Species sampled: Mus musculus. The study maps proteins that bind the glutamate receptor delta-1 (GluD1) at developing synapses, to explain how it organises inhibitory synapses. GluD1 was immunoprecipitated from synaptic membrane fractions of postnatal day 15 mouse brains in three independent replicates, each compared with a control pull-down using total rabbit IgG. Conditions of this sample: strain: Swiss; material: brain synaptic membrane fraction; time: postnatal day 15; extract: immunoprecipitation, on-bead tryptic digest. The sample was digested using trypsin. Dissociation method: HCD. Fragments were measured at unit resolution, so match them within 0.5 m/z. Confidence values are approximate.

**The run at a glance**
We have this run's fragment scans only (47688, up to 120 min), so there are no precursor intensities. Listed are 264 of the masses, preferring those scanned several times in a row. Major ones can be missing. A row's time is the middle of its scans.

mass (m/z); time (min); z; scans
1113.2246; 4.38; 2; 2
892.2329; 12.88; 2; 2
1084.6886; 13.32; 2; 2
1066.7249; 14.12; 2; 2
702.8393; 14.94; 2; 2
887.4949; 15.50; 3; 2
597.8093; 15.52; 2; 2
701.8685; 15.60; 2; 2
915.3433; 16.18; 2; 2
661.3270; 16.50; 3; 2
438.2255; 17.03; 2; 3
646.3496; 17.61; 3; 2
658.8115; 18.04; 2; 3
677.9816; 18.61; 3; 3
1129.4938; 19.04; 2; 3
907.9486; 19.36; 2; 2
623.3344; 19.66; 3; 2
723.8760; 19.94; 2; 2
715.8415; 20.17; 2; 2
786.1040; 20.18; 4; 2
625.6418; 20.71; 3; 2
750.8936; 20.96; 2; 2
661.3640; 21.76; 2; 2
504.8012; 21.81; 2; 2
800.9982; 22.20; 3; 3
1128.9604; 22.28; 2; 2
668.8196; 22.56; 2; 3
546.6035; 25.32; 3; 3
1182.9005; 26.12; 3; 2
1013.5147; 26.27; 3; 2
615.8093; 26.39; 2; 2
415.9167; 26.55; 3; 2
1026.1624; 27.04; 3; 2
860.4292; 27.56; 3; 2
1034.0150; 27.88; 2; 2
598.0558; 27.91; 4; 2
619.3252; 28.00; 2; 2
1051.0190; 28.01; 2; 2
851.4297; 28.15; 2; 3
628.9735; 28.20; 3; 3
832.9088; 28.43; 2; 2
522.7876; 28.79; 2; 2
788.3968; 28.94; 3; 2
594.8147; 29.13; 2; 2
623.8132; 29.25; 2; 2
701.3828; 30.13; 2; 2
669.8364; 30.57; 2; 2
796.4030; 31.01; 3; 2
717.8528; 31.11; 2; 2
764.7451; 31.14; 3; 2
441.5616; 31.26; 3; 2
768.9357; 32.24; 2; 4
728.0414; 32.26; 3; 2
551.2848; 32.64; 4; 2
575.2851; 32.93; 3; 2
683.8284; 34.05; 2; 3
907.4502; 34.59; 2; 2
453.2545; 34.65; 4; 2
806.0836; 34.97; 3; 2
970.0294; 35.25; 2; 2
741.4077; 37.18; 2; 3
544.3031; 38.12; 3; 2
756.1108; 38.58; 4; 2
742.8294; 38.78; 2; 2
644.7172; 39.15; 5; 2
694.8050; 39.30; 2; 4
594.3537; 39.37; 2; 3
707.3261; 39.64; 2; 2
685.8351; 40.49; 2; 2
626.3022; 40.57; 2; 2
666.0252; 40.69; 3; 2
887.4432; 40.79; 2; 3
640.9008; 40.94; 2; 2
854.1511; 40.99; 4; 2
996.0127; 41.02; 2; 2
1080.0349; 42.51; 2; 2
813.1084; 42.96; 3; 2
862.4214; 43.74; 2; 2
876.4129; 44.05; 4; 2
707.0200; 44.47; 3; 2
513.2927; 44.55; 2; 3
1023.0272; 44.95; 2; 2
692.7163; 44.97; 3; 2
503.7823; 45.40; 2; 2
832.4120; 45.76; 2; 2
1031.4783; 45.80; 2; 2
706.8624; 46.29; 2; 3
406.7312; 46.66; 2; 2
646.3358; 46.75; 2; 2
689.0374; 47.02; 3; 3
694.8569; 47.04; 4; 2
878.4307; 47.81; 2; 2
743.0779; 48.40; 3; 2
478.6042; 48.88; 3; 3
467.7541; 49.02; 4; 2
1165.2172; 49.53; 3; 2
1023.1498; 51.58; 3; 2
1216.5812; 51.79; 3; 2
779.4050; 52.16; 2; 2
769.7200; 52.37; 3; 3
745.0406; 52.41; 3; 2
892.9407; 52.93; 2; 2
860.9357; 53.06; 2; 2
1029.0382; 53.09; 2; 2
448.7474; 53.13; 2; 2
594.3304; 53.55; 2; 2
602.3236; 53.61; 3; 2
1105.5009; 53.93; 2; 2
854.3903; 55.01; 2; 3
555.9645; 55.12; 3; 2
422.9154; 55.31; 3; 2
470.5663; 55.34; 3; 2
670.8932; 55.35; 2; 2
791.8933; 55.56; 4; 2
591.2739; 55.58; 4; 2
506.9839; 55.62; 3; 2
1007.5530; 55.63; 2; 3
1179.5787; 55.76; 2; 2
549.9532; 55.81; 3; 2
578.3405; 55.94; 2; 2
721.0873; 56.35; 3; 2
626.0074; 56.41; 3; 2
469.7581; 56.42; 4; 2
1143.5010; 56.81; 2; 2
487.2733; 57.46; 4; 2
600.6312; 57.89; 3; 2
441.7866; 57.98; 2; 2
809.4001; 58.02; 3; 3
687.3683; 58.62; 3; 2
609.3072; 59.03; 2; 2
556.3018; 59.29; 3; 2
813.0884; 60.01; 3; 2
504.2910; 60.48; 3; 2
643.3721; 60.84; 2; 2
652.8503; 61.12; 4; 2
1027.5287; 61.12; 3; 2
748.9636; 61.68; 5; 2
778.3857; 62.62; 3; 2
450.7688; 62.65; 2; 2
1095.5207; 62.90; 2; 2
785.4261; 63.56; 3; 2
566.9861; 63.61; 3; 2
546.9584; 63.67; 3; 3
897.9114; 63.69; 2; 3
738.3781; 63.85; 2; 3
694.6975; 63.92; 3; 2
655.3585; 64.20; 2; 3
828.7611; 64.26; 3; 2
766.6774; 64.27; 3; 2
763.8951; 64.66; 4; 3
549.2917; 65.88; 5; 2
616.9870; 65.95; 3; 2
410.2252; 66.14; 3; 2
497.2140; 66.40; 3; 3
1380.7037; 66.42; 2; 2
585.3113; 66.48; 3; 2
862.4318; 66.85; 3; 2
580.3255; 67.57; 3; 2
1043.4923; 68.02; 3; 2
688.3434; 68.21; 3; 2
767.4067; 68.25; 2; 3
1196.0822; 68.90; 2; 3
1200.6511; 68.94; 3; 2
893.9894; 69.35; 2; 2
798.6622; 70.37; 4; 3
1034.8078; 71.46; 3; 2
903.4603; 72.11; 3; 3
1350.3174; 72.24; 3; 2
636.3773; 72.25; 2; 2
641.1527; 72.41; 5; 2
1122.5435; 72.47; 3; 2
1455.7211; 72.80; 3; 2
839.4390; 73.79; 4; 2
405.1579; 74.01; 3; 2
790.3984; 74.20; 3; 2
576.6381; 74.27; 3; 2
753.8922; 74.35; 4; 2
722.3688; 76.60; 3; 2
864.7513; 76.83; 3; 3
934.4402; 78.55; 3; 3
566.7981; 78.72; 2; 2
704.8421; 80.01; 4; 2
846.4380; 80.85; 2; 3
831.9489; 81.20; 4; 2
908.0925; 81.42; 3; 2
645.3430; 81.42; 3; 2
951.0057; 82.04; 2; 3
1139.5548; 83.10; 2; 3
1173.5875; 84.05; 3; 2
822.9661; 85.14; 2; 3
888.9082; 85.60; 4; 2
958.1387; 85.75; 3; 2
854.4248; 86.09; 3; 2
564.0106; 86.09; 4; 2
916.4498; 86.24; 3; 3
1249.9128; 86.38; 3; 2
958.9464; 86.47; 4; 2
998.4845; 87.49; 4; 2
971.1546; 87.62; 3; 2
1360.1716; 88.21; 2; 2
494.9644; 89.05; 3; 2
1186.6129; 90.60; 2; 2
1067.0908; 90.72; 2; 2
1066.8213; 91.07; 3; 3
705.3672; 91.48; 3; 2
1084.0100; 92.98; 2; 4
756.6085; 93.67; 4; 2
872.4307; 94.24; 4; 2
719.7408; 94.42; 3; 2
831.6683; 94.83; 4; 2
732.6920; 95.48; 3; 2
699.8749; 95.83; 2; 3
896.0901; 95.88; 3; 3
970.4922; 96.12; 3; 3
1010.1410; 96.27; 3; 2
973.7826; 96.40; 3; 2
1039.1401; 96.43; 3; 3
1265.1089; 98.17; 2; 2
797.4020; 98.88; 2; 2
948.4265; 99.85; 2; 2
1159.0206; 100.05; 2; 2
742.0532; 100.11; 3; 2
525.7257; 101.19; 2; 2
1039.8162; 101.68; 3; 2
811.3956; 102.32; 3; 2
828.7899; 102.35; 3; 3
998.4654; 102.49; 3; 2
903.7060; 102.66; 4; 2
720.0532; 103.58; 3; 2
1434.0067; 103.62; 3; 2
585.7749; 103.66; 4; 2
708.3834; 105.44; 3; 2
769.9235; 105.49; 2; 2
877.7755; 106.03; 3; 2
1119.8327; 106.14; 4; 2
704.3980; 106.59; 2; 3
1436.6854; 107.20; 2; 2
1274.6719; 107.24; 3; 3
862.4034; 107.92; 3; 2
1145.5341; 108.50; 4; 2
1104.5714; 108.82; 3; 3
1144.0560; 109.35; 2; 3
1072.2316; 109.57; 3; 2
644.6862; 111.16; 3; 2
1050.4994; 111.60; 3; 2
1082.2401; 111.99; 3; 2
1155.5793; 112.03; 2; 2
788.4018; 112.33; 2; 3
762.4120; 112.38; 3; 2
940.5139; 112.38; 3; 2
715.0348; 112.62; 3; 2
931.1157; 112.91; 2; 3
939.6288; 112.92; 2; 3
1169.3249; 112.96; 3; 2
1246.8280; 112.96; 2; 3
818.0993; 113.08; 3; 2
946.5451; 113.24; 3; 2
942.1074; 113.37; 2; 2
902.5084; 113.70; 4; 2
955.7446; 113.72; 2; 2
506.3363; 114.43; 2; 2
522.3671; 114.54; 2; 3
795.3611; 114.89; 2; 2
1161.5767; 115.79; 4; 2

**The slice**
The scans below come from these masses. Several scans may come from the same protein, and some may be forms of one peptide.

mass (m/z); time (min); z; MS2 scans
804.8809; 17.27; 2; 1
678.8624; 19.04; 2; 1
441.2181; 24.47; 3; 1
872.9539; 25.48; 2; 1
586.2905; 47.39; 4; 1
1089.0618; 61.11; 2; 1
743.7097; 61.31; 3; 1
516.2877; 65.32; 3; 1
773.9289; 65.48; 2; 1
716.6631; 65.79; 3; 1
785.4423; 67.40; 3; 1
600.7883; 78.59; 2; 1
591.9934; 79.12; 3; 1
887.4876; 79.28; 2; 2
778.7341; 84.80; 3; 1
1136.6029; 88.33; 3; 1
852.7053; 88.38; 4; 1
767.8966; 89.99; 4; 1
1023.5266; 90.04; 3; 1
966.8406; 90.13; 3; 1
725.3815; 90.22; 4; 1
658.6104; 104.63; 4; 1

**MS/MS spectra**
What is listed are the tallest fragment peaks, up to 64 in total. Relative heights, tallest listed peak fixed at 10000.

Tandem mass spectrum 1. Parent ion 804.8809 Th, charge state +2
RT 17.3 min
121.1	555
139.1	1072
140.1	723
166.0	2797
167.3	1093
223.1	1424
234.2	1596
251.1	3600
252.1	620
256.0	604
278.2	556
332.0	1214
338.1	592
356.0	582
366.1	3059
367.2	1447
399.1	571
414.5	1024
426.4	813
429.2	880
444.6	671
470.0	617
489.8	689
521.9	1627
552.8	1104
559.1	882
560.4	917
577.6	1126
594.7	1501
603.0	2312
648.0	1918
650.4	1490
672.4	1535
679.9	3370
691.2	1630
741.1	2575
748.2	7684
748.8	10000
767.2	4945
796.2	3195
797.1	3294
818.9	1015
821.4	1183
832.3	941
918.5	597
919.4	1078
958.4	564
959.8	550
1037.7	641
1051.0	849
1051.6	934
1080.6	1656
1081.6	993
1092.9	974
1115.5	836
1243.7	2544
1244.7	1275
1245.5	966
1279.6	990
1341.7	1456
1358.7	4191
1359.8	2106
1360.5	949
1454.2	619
Best hit: IHDYYEHRYQGK, secure
Marked peaks: 748.8 [y11 2+]; 1358.7 [y10]; 251.1 [b2]; 679.9 [y10 2+]; 796.2 [prec-H2O 2+]; 366.1 [b3]; 1243.7 [y9]; 1359.8 [y10 iso1]; 1080.6 [y8]; 234.2 [b2-NH3]; 1341.7 [y10-NH3]; 223.1 [a2]; 1244.7 [y9 iso1]; 821.4 [b6]; 1081.6 [y8 iso1]; 338.1 [a3]; 958.4 [b7]

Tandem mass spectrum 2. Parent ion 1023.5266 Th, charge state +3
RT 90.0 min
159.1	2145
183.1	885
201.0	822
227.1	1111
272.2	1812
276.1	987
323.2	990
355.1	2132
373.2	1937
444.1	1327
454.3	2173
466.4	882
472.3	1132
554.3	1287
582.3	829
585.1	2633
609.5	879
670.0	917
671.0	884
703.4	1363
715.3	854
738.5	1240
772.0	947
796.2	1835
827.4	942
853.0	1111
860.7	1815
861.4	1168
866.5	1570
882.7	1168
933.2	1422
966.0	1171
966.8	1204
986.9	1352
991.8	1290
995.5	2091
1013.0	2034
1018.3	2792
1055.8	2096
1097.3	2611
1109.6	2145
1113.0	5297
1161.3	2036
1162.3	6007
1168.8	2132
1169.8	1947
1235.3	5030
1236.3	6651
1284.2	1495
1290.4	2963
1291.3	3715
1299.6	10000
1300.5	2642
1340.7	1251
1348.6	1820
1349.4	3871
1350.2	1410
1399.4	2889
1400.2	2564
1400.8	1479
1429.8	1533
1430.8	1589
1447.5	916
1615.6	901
Best hit: SALTVQFVTGTFIEKYDPTIEDFYRK, probable
Marked peaks: 1299.6 [y21 2+]; 1235.3 [y20 2+]; 1399.4 [y23 2+]; 585.1 [y9 2+]; 454.3 [b5-H2O]; 159.1 [b2]; 355.1 [b4-H2O]; 1168.8 [y9]; 1169.8 [y9 iso1]; 373.2 [b4]; 1348.6 [y22 2+]; 272.2 [b3]; 933.2 [y23 3+]; 472.3 [b5]; 466.4 [y3]; 582.3 [b6-H2O]

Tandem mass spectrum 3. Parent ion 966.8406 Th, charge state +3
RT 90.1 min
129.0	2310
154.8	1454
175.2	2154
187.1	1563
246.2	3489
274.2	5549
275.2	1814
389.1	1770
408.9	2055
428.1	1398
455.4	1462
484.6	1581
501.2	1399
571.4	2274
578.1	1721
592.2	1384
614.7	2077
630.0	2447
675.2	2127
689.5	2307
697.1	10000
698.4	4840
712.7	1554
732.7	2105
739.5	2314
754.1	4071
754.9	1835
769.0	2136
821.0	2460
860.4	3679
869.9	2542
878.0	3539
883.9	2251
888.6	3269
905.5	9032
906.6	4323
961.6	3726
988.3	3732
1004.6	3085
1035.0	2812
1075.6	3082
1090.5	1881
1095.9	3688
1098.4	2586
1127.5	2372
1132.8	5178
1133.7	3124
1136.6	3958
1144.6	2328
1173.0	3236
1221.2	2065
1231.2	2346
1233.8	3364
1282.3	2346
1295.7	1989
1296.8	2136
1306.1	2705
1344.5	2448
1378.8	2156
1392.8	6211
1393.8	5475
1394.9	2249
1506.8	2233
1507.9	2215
Best hit: SWSEKELKELFEPYGAVYQINVLR, secure
Marked peaks: 697.1 [y12 2+]; 905.5 [y7]; 1392.8 [y12]; 274.2 [b2]; 1393.8 [y12 iso1]; 1132.8 [y10]; 906.6 [y7 iso1]; 754.1 [b12 2+]; 860.4 [b7]; 246.2 [a2]; 1133.7 [y10 iso1]; 1004.6 [y8]; 1075.6 [y9]; 1306.1 [b22 2+]; 689.5 [b11 2+]; 883.9 [b14 2+]; 1506.8 [b12]; 1507.9 [b12 iso1]; 175.2 [y1]; 1295.7 [y11]; 501.2 [y4]

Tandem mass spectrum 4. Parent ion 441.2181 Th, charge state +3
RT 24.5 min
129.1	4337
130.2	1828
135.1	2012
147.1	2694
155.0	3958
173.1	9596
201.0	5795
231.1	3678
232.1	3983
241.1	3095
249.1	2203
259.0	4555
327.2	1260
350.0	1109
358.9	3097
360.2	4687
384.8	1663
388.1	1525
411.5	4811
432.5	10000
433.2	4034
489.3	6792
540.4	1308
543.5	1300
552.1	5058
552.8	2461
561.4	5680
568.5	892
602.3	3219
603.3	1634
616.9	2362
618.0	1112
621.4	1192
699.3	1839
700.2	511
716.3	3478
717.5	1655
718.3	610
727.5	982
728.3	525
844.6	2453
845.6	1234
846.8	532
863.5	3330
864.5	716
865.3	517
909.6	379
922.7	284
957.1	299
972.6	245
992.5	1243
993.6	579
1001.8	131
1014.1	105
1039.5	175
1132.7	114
Best hit: AEEEFNIEKGR, secure
Marked peaks: 432.5 [y7 2+]; 173.1 [a2]; 489.3 [y4]; 201.0 [b2]; 561.4 [y9 2+]; 360.2 [y3]; 232.1 [y2]; 716.3 [y6]; 863.5 [y7]; 602.3 [y5]; 358.9 [y6 2+]; 616.9 [y10-H2O 2+]; 699.3 [y6-NH3]; 717.5 [y6 iso1]; 603.3 [y5 iso1]; 992.5 [y8]; 864.5 [y7 iso1]; 993.6 [y8 iso1]; 700.2 [y6-NH3 iso1]

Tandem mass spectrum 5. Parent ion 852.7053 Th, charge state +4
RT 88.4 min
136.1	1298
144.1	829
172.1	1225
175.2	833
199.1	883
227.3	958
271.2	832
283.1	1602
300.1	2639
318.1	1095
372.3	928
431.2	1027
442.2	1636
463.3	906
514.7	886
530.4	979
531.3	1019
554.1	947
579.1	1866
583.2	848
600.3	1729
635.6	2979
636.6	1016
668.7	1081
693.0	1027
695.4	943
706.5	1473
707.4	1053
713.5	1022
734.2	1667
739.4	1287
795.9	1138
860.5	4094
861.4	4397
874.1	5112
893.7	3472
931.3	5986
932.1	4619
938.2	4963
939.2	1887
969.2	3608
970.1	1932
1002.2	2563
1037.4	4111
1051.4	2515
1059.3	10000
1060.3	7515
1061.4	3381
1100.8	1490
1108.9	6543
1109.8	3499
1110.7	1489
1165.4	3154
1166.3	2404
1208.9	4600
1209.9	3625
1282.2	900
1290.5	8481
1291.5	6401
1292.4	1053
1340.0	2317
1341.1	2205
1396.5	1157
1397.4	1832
Best hit: NGQGFILVYSLVNQQSFQDIKPMRDQIIR, secure
Marked peaks: 1059.3 [y17 2+]; 1290.5 [y21 2+]; 1108.9 [y18 2+]; 931.3 [y7]; 874.1 [y14 2+]; 938.2 [y15 2+]; 1208.9 [y20 2+]; 860.5 [y21 3+]; 969.2 [y24 3+]; 893.7 [y22 3+]; 1165.4 [y19 2+]; 300.1 [b3]; 1002.2 [y16 2+]; 1051.4 [a10]; 1340.0 [y22 2+]; 706.5 [y17 3+]; 136.1 [imm Y]; 739.4 [y18 3+]; 172.1 [b2]; 1396.5 [y23 2+]; 693.0 [y11 2+]; 514.7 [y8 2+]; 175.2 [y1]; 144.1 [a2]

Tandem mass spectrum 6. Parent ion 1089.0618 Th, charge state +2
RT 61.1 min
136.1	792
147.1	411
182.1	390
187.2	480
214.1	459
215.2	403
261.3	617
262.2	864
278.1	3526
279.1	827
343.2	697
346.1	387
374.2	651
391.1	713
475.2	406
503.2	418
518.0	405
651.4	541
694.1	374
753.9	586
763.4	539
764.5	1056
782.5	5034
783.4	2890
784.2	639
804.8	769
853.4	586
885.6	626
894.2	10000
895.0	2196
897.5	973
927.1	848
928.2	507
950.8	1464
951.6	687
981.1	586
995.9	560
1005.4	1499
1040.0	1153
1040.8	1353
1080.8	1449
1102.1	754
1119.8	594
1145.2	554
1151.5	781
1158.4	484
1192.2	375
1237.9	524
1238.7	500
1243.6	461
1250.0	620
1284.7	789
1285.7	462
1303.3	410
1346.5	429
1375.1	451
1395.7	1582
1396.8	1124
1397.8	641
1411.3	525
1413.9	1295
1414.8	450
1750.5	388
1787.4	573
Best hit: YNIPYIETSAKDPPLNVDK, secure
Marked peaks: 894.2 [y16 2+]; 782.5 [y7]; 278.1 [b2]; 783.4 [y7 iso1]; 1395.7 [b12]; 950.8 [y17 2+]; 1080.8 [prec-NH3 2+]; 1413.9 [y13]; 1396.8 [b12 iso1]; 764.5 [b6]; 897.5 [y8]; 262.2 [y2]; 1284.7 [y12]; 391.1 [b3]; 343.2 [y3-H2O]; 374.2 [b3-NH3]; 651.4 [b5]; 1285.7 [y12 iso1]; 1414.8 [y13 iso1]; 147.1 [y1]; 475.2 [y4]

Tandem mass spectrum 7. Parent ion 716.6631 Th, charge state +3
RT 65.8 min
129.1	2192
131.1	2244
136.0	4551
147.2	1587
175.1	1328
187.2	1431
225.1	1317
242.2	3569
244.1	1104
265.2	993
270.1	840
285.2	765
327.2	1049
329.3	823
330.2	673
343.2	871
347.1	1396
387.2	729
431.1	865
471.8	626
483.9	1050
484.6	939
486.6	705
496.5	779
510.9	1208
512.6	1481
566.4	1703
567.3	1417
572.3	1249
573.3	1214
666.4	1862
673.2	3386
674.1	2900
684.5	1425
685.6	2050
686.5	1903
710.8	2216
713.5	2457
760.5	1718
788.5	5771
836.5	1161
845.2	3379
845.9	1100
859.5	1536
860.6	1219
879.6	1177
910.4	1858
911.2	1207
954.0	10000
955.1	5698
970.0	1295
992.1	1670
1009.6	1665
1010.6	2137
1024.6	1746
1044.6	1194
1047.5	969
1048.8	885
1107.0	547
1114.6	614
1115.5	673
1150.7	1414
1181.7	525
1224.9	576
Best hit: IQSMLGNYDEMKDYIGDR, probable
Marked peaks: 954.0 [y16 2+]; 788.5 [y13 2+]; 136.0 [imm Y]; 242.2 [b2]; 673.2 [y17-H2O 3+]; 845.2 [y14 2+ or b14 2+]; 710.8 [prec-H2O 3+]; 910.4 [y15 2+]; 347.1 [y3]; 175.1 [y1]; 225.1 [b2-NH3]; 329.3 [b3]

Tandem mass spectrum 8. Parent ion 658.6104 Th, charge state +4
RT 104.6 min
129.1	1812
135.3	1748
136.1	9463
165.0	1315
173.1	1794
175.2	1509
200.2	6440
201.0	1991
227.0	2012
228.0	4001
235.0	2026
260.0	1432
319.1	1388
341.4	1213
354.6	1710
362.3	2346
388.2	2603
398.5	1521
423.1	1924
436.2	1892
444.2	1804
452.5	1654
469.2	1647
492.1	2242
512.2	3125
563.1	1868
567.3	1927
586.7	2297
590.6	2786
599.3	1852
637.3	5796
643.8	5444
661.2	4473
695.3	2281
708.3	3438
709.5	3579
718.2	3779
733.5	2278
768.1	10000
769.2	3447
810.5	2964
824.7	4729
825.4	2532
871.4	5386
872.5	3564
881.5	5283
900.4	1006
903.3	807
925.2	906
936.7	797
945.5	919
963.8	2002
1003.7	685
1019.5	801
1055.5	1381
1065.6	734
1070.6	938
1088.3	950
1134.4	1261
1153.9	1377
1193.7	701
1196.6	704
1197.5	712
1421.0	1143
Best hit: NILEEVKHPFIVDLIYAFQTGGK, secure
Marked peaks: 768.1 [b13 2+]; 136.1 [imm Y]; 200.2 [a2]; 637.3 [y6]; 871.4 [y8]; 881.5 [b15 2+]; 824.7 [b14 2+]; 661.2 [b11 2+]; 228.0 [b2]; 872.5 [y8 iso1]; 708.3 [y7]; 512.2 [b13 3+]; 362.3 [y4]; 436.2 [y8 2+]; 599.3 [b5]; 129.1 [y1-H2O]; 319.1 [y6 2+]; 945.5 [b8-H2O]; 903.3 [y16 2+]; 1193.7 [y21-H2O 2+]

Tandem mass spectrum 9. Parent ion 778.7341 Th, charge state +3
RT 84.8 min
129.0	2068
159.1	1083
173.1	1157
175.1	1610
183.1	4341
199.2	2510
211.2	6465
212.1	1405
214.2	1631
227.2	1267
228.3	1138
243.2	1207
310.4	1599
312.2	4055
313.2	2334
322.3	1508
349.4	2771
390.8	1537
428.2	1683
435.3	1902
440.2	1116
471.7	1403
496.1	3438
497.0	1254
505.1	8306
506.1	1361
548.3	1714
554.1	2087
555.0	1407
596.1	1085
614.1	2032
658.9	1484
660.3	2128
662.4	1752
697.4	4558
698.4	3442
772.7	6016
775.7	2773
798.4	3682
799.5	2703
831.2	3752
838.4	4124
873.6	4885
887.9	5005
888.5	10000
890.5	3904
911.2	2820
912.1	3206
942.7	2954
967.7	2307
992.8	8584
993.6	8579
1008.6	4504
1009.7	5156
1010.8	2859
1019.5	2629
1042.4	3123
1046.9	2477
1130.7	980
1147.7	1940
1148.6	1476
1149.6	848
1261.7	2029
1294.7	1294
Best hit: GRLDSMNVSLNQEDLNLLFR, secure
Marked peaks: 873.6 [b8]; 838.4 [y14 2+]; 890.5 [y7]; 775.7 [y6]; 1019.5 [y8]; 660.3 [b6]; 1261.7 [y10]; 1147.7 [y9]; 435.3 [y3]; 662.4 [y5]; 548.3 [y4]; 214.2 [b2]; 175.1 [y1]; 310.4 [b3-NH3]; 322.3 [y2]; 1148.6 [y9 iso1]

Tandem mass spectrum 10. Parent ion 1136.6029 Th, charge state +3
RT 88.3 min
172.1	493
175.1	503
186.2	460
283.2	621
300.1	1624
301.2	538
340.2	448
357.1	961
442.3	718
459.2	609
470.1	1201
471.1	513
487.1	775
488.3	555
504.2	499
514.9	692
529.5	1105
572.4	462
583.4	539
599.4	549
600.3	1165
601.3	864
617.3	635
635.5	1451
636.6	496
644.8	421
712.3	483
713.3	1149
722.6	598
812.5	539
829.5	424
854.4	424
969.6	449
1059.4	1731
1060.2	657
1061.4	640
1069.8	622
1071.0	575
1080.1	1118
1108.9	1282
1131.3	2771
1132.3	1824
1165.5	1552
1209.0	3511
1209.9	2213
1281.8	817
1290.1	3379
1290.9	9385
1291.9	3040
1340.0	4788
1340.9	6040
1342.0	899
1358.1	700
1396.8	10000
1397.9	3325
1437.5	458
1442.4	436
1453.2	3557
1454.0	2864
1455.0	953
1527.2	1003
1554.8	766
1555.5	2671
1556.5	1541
The same neutral mass as scan 5, in a different charge state and at about the same time. Shared peaks include that scan's y1, y8 2+, y17 2+, y18 2+, y19 2+, y20 2+, y21 2+ and y22 2+.
Best hit: NGQGFILVYSLVNQQSFQDIKPMRDQIIR, secure
Marked peaks: 1340.0 [y22 2+]; 1453.2 [y24 2+]; 1209.0 [y20 2+]; 1290.1 [y21 2+]; 1059.4 [y17 2+]; 300.1 [b3]; 1165.5 [y19 2+]; 635.5 [y10 2+]; 1108.9 [y18 2+]; 600.3 [b6-NH3]; 713.3 [b7-NH3]; 1080.1 [y27 3+]; 529.5 [y4]; 357.1 [b4]; 1554.8 [y26 2+]; 514.9 [y8 2+]; 617.3 [b6]; 283.2 [b3-NH3]; 599.4 [b6-H2O]; 812.5 [b8-NH3]; 175.1 [y1]; 504.2 [b5]; 172.1 [b2]; 340.2 [b4-NH3]; 829.5 [b8]

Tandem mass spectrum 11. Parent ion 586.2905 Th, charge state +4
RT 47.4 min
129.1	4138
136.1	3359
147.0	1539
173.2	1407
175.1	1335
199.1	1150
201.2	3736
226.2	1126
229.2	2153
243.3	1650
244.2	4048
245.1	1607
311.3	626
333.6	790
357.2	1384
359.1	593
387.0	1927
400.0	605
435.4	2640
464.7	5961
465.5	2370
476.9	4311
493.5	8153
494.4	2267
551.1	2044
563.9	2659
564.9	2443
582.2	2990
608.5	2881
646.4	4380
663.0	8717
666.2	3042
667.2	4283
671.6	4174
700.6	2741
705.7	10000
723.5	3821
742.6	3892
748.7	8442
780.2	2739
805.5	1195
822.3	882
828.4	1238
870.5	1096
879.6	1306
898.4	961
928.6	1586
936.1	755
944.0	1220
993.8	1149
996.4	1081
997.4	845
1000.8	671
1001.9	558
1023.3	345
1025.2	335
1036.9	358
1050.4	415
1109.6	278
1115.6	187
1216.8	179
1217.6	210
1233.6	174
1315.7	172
Best hit: VEDFNRHLDTLTEHYDIPK, probable
Marked peaks: 705.7 [y17 3+]; 663.0 [b16 3+]; 748.7 [y18 3+]; 667.2 [y16 3+]; 129.1 [y1-H2O]; 244.2 [y2]; 201.2 [a2]; 136.1 [imm Y]; 666.2 [y11 2+]; 700.6 [b17 3+]; 563.9 [b9 2+]; 229.2 [b2]; 387.0 [y6 2+]; 147.0 [y1]; 357.2 [y3]; 993.8 [b16 2+]; 226.2 [y2-H2O]; 870.5 [a7]; 898.4 [b7]; 936.1 [b15 2+]; 1050.4 [b17 2+]; 1109.6 [b9-NH3]; 1115.6 [y9]; 1216.8 [y10]

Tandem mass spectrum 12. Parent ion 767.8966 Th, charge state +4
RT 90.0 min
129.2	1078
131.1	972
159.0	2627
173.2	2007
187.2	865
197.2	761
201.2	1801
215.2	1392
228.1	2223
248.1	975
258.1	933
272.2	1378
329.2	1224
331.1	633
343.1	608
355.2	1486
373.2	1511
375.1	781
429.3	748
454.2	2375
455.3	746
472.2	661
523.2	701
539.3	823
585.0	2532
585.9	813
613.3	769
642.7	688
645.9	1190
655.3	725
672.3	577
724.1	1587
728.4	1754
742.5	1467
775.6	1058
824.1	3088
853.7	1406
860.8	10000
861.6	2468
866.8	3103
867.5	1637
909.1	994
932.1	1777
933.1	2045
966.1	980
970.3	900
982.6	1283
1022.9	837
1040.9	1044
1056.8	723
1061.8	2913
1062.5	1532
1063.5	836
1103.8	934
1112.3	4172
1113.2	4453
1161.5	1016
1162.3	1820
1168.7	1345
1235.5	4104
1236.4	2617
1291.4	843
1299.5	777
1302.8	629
Same neutral mass as scan 2, in a different charge state and at about the same time. The peaks in common include that scan's b2, b3, b4, b5, y9, y9 2+, y20 2+ and y21 2+.
Best hit: SALTVQFVTGTFIEKYDPTIEDFYRK, secure
Marked peaks: 1112.3 [y18 2+]; 1235.5 [y20 2+]; 866.8 [y21 3+]; 824.1 [y20 3+]; 1061.8 [y17 2+]; 159.0 [b2]; 585.0 [y9 2+]; 454.2 [b5-H2O]; 728.4 [y5]; 724.1 [y11 2+]; 373.2 [b4]; 355.2 [b4-H2O]; 272.2 [b3]; 1168.7 [y9]; 982.6 [y15 2+]; 129.2 [y1-H2O]; 1161.5 [y19 2+]; 909.1 [y14 2+]; 131.1 [a2]; 970.3 [y7]; 1299.5 [y21 2+]; 613.3 [y4]; 429.3 [y6 2+]; 455.3 [b5-H2O iso1]; 642.7 [y10 2+]; 472.2 [b5]

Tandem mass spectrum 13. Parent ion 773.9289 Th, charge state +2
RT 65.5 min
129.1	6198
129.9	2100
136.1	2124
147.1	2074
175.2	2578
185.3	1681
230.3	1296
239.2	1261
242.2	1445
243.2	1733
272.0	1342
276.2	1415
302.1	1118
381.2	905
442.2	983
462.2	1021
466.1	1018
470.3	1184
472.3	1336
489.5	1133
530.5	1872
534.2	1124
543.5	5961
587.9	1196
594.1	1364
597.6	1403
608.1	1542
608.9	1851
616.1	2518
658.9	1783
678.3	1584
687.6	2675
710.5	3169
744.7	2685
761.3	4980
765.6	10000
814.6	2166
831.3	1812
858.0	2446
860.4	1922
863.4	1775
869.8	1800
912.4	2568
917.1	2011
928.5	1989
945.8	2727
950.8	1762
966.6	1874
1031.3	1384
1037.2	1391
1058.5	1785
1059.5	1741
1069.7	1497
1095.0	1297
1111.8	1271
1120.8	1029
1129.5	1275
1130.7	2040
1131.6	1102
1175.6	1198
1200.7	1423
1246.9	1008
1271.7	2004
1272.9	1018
Best hit: QFAAALEDLKEAIK, probable
Marked peaks: 129.1 [y1-H2O]; 147.1 [y1]; 1271.7 [y12]; 928.5 [y8-NH3]; 1058.5 [y9]; 243.2 [y2-NH3]; 242.2 [y2-H2O]; 1200.7 [y11]; 276.2 [b2]; 472.3 [b5-NH3]; 1129.5 [y10]; 489.5 [b5]

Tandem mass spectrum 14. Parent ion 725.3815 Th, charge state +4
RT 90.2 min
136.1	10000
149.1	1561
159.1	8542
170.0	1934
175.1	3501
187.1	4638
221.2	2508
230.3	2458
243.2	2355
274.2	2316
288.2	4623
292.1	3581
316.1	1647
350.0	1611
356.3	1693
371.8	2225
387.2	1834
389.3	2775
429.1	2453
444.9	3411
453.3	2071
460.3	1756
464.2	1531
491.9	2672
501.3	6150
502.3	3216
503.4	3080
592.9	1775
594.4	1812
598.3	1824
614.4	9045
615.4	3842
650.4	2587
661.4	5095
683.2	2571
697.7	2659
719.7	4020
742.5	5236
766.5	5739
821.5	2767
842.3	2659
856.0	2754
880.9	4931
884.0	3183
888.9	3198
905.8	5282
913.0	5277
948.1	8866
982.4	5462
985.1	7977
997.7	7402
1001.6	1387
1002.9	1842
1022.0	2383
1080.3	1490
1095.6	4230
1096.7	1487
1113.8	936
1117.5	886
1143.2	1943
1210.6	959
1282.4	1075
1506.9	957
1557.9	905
The same neutral mass as scan 3, at another charge and at about the same time. Recurring here: scan 3's b2, b12, b14 2+, y1 and y4.
Best hit: SWSEKELKELFEPYGAVYQINVLR, secure
Marked peaks: 136.1 [imm Y]; 614.4 [y5]; 948.1 [b16 2+]; 159.1 [imm W]; 997.7 [b17 2+]; 501.3 [y4]; 742.5 [y6]; 288.2 [y2]; 719.7 [b18 3+]; 615.4 [y5 iso1]; 175.1 [y1]; 884.0 [b14 2+]; 274.2 [b2]; 371.8 [y6 2+]; 453.3 [y7 2+]; 1143.2 [b19 2+]; 387.2 [y3]; 1506.9 [b12]; 1117.5 [b9]

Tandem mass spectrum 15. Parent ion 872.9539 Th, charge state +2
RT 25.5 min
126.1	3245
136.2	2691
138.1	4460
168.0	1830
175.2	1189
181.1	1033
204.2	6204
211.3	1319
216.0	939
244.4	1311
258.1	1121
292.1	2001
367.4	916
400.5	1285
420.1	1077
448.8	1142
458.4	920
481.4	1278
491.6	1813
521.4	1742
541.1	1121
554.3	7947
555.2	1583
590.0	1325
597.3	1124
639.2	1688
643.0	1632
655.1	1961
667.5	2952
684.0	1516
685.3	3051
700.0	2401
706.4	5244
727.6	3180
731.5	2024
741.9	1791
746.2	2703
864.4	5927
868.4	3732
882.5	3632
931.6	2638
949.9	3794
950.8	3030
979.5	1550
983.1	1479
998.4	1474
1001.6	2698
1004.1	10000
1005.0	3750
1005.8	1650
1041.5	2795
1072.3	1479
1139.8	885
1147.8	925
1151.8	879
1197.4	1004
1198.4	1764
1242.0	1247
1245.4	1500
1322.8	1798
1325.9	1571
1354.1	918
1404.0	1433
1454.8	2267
Best hit: YQQETNVSQLPGRPK, secure
Marked peaks: 554.3 [y5]; 882.5 [y8]; 727.6 [y13 2+]; 667.5 [y6]; 746.2 [b6-H2O]; 292.1 [b2]; 491.6 [y9 2+]; 555.2 [y5 iso1]; 1325.9 [y12]; 244.4 [y2]; 400.5 [y3]; 420.1 [b3]

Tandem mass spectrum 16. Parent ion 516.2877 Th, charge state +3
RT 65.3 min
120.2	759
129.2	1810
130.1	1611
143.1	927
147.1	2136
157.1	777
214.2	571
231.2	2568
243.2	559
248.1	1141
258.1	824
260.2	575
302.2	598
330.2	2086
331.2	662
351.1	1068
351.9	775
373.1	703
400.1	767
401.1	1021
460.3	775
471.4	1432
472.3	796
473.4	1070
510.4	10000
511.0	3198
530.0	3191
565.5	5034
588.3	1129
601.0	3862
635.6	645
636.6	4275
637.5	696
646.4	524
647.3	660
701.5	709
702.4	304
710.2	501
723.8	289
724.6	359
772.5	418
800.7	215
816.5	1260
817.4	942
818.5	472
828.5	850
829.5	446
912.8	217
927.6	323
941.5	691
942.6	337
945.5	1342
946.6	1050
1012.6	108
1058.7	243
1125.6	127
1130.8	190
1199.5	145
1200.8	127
The same neutral mass as scan 13, at another charge and at about the same time. Shared peaks include scan 13's y1, y9 and y11.
Best hit: QFAAALEDLKEAIK, secure
Marked peaks: 510.4 [prec-H2O 3+]; 565.5 [y10 2+]; 636.6 [y12 2+]; 601.0 [y11 2+]; 530.0 [y9 2+]; 147.1 [y1]; 330.2 [b3-NH3]; 129.2 [y1-H2O]; 471.4 [b9-H2O 2+ or b5-H2O]; 945.5 [y8]; 816.5 [y7]; 248.1 [a2]; 588.3 [y5]; 473.4 [y8 2+]; 351.1 [y6 2+]; 401.1 [b4-NH3 or y11 3+]; 258.1 [b2-H2O]; 460.3 [y4]; 120.2 [imm F]; 941.5 [b9-H2O]; 260.2 [y2]; 243.2 [y2-NH3]; 710.2 [y13 2+]; 942.6 [b9-H2O iso1]; 927.6 [y8-H2O]; 1058.7 [y9]; 1200.8 [y11]

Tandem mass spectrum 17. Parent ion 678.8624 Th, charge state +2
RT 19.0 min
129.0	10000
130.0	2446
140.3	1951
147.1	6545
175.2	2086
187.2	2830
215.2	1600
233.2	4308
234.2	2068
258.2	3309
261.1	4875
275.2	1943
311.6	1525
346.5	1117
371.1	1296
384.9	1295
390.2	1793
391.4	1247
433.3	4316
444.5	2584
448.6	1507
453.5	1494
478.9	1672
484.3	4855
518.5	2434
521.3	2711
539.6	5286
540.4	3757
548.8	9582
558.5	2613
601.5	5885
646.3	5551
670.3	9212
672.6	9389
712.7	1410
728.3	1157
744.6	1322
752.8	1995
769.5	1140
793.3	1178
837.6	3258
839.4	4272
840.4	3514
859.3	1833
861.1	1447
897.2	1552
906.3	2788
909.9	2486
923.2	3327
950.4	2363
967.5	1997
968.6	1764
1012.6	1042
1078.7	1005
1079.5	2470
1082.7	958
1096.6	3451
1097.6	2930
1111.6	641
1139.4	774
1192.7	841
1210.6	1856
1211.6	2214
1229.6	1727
Best hit: FLEKYKDSAQK, secure
Marked peaks: 129.0 [y1-H2O]; 548.8 [y9 2+]; 670.3 [prec-H2O 2+]; 147.1 [y1]; 261.1 [b2]; 484.3 [y8 2+]; 433.3 [y4]; 233.2 [a2]; 839.4 [y7]; 1096.6 [y9]; 1097.6 [y9 iso1]; 906.3 [b7-H2O]; 1079.5 [y9-NH3]; 518.5 [b4]; 950.4 [y8-NH3]; 967.5 [y8]; 275.2 [y2]; 1210.6 [b10]; 390.2 [b3]; 1082.7 [b9]; 1192.7 [b10-H2O or y10-NH3]

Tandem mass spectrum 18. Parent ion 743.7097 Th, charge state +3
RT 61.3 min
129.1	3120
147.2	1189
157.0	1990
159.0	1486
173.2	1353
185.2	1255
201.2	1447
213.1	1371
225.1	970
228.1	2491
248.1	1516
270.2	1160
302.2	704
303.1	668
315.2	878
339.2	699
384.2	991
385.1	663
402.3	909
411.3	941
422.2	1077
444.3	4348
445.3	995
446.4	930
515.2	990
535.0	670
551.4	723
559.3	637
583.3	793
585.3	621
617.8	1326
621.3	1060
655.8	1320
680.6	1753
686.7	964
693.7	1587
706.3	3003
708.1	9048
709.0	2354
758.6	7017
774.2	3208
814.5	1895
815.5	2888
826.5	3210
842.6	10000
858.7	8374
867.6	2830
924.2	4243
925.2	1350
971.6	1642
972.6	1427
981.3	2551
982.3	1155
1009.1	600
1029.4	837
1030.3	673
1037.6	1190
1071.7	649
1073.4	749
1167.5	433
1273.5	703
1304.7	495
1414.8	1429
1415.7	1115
Best hit: unassigned

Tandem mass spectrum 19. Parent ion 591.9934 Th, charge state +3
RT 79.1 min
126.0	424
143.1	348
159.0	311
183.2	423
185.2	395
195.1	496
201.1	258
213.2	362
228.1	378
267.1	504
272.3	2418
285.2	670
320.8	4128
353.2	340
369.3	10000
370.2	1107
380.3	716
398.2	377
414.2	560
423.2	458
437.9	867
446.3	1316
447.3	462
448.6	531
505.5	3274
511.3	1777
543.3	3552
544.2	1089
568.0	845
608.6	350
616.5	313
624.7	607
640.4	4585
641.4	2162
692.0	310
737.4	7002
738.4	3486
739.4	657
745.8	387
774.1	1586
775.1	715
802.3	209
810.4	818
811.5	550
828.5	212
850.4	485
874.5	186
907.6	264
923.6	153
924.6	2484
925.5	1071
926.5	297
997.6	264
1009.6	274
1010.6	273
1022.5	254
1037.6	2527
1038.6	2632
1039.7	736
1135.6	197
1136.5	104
Best hit: GGLGLLEHFLPPPPSSR, secure
Marked peaks: 369.3 [y7 2+]; 737.4 [y7]; 640.4 [y6 or b7]; 320.8 [y6 2+ or b7 2+]; 543.3 [y5]; 738.4 [y7 iso1]; 1037.6 [b10]; 924.6 [b9]; 272.3 [y5 2+]; 511.3 [b6]; 774.1 [y14 2+]; 446.3 [y4]; 544.2 [y5 iso1]; 925.5 [b9 iso1]; 568.0 [b11 2+ or y10 2+]; 285.2 [b4]; 267.1 [b4-H2O]; 850.4 [y8]; 447.3 [y4 iso1]; 228.1 [b3]; 398.2 [b5]; 616.5 [b12 2+]; 997.6 [y9]

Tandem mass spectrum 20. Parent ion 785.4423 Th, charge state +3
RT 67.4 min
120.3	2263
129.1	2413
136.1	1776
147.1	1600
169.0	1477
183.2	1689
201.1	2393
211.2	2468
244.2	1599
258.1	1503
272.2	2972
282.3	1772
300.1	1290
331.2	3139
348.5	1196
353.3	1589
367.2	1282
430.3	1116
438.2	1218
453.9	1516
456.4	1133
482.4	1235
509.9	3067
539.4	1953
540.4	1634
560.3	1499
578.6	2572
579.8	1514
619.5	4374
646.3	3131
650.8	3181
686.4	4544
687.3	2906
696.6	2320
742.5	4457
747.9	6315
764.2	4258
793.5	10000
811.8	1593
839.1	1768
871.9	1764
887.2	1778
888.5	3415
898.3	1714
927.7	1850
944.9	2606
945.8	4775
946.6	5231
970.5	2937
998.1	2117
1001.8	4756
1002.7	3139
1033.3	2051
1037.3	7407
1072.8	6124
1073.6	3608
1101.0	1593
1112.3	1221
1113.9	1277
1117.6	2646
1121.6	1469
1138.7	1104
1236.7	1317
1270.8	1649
Best hit: LPAAIFRPPPGPGLGNLGAGQTPR, secure
Marked peaks: 793.5 [y17 2+]; 1037.3 [y21 2+]; 747.9 [y23 3+]; 1072.8 [y22 2+]; 946.6 [b9-NH3]; 1001.8 [y20 2+]; 686.4 [y7]; 619.5 [y13 2+]; 272.2 [y2]; 970.5 [y10]; 1117.6 [b11]; 944.9 [y19 2+]; 211.2 [b2]; 696.6 [y15 2+]; 120.3 [imm F]; 1033.3 [b22-H2O 2+]; 927.7 [b20 2+]; 282.3 [b3]; 871.9 [y18 2+]; 183.2 [a2]; 353.3 [b4]; 482.4 [b9 2+]; 1112.3 [y23-H2O 2+]

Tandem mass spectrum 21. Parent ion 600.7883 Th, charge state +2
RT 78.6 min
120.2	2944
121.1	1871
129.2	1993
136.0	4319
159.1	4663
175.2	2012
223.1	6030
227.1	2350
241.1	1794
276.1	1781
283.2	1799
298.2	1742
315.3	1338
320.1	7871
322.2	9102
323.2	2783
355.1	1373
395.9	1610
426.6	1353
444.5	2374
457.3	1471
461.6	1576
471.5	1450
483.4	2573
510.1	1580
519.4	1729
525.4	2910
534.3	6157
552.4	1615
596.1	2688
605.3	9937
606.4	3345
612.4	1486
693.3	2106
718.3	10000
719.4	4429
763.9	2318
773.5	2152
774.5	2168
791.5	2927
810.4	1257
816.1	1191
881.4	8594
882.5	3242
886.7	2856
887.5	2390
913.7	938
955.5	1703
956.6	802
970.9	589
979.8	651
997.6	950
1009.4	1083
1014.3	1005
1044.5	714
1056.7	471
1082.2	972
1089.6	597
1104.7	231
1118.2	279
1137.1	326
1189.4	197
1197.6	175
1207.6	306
Best hit: DGFYLAPDFR, secure
Marked peaks: 718.3 [y6]; 605.3 [y5]; 322.2 [y2]; 881.4 [y7]; 320.1 [b3]; 534.3 [y4]; 719.4 [y6 iso1]; 136.0 [imm Y]; 606.4 [y5 iso1]; 882.5 [y7 iso1]; 120.2 [imm F]; 175.2 [y1]

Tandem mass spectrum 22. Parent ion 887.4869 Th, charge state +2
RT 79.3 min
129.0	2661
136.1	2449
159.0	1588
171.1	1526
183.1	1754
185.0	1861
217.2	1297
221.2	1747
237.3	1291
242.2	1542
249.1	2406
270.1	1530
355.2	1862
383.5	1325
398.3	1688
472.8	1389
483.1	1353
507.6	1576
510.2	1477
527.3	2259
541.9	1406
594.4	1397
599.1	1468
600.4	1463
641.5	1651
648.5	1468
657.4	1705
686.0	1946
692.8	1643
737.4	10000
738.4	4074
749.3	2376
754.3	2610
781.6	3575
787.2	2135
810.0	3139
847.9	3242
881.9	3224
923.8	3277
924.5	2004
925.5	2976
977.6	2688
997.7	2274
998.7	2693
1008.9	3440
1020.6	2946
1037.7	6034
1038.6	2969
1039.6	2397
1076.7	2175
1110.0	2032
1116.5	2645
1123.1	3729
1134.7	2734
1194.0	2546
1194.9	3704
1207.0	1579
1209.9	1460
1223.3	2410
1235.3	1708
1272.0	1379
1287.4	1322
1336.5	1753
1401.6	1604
The same neutral mass as scan 19, at another charge and at about the same time. Shared peaks include that scan's b5, b10, y7 and y9.
Best hit: GGLGLLEHFLPPPPSSR, probable
Marked peaks: 737.4 [y7]; 1037.7 [b10]; 738.4 [y7 iso1]; 1038.6 [b10 iso1]; 1134.7 [y10 or b11]; 1116.5 [b11-H2O or y10-H2O]; 997.7 [y9]; 398.3 [b5]

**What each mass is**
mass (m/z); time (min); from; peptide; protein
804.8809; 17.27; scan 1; IHDYYEHRYQGK; Hcn4 (or a close relative)
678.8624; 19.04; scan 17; FLEKYKDSAQK; Atp1b1
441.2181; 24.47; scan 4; AEEEFNIEKGR; Atp6v1e1 (or a close relative)
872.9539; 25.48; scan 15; YQQETNVSQLPGRPK; Tanc2
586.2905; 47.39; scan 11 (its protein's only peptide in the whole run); VEDFNRHLDTLTEHYDIPK; Fam32a (rests on one peptide)
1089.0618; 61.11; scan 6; YNIPYIETSAKDPPLNVDK; Mras
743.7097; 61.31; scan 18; unassigned; -
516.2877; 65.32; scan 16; QFAAALEDLKEAIK; Tanc2
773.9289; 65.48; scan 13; QFAAALEDLKEAIK; Tanc2
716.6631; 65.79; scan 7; IQSMLGNYDEMKDYIGDR; Aff4
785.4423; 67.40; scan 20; LPAAIFRPPPGPGLGNLGAGQTPR; Hcn4
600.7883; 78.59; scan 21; DGFYLAPDFR; Rps6kb1
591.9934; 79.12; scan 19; GGLGLLEHFLPPPPSSR; Hcn4
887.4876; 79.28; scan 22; GGLGLLEHFLPPPPSSR; Hcn4
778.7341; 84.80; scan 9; GRLDSMNVSLNQEDLNLLFR; Vps13c
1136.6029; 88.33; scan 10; NGQGFILVYSLVNQQSFQDIKPMRDQIIR; Rap2a (or a close relative)
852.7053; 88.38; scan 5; NGQGFILVYSLVNQQSFQDIKPMRDQIIR; Rap2a (or a close relative)
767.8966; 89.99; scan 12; SALTVQFVTGTFIEKYDPTIEDFYRK; Rap2a (or a close relative)
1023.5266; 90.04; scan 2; SALTVQFVTGTFIEKYDPTIEDFYRK; Rap2a (or a close relative)
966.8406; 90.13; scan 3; SWSEKELKELFEPYGAVYQINVLR; Celf2
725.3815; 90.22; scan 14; SWSEKELKELFEPYGAVYQINVLR; Celf2
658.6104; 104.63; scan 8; NILEEVKHPFIVDLIYAFQTGGK; Rps6kb1

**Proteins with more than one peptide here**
- Scans 1, 19, 20 and 22: 3 peptides of Potassium/sodium hyperpolarization-activated cyclic nucleotide-gated channel 4 (Hcn4, O70507). These scans cover residues 551-562, 801-824 and 951-967 of its 1201 residues. 1 of the peptides could also come from a close relative.
- Scans 2, 5, 10 and 12: 2 peptides of Ras-related protein Rap-2a (Rap2a, Q80ZJ1). These scans cover residues 17-42 and 74-102 of its 183 residues. Each could also come from a close relative.
- Scans 8 and 21: 2 peptides of Ribosomal protein S6 kinase beta-1 (Rps6kb1, Q8BSK8). These scans cover residues 8-17 and 145-167 of its 525 residues.
- Scans 13, 15 and 16: 2 peptides of Protein TANC2 (Tanc2, A2A690). These scans cover residues 1340-1353 and 1568-1582 of its 1994 residues.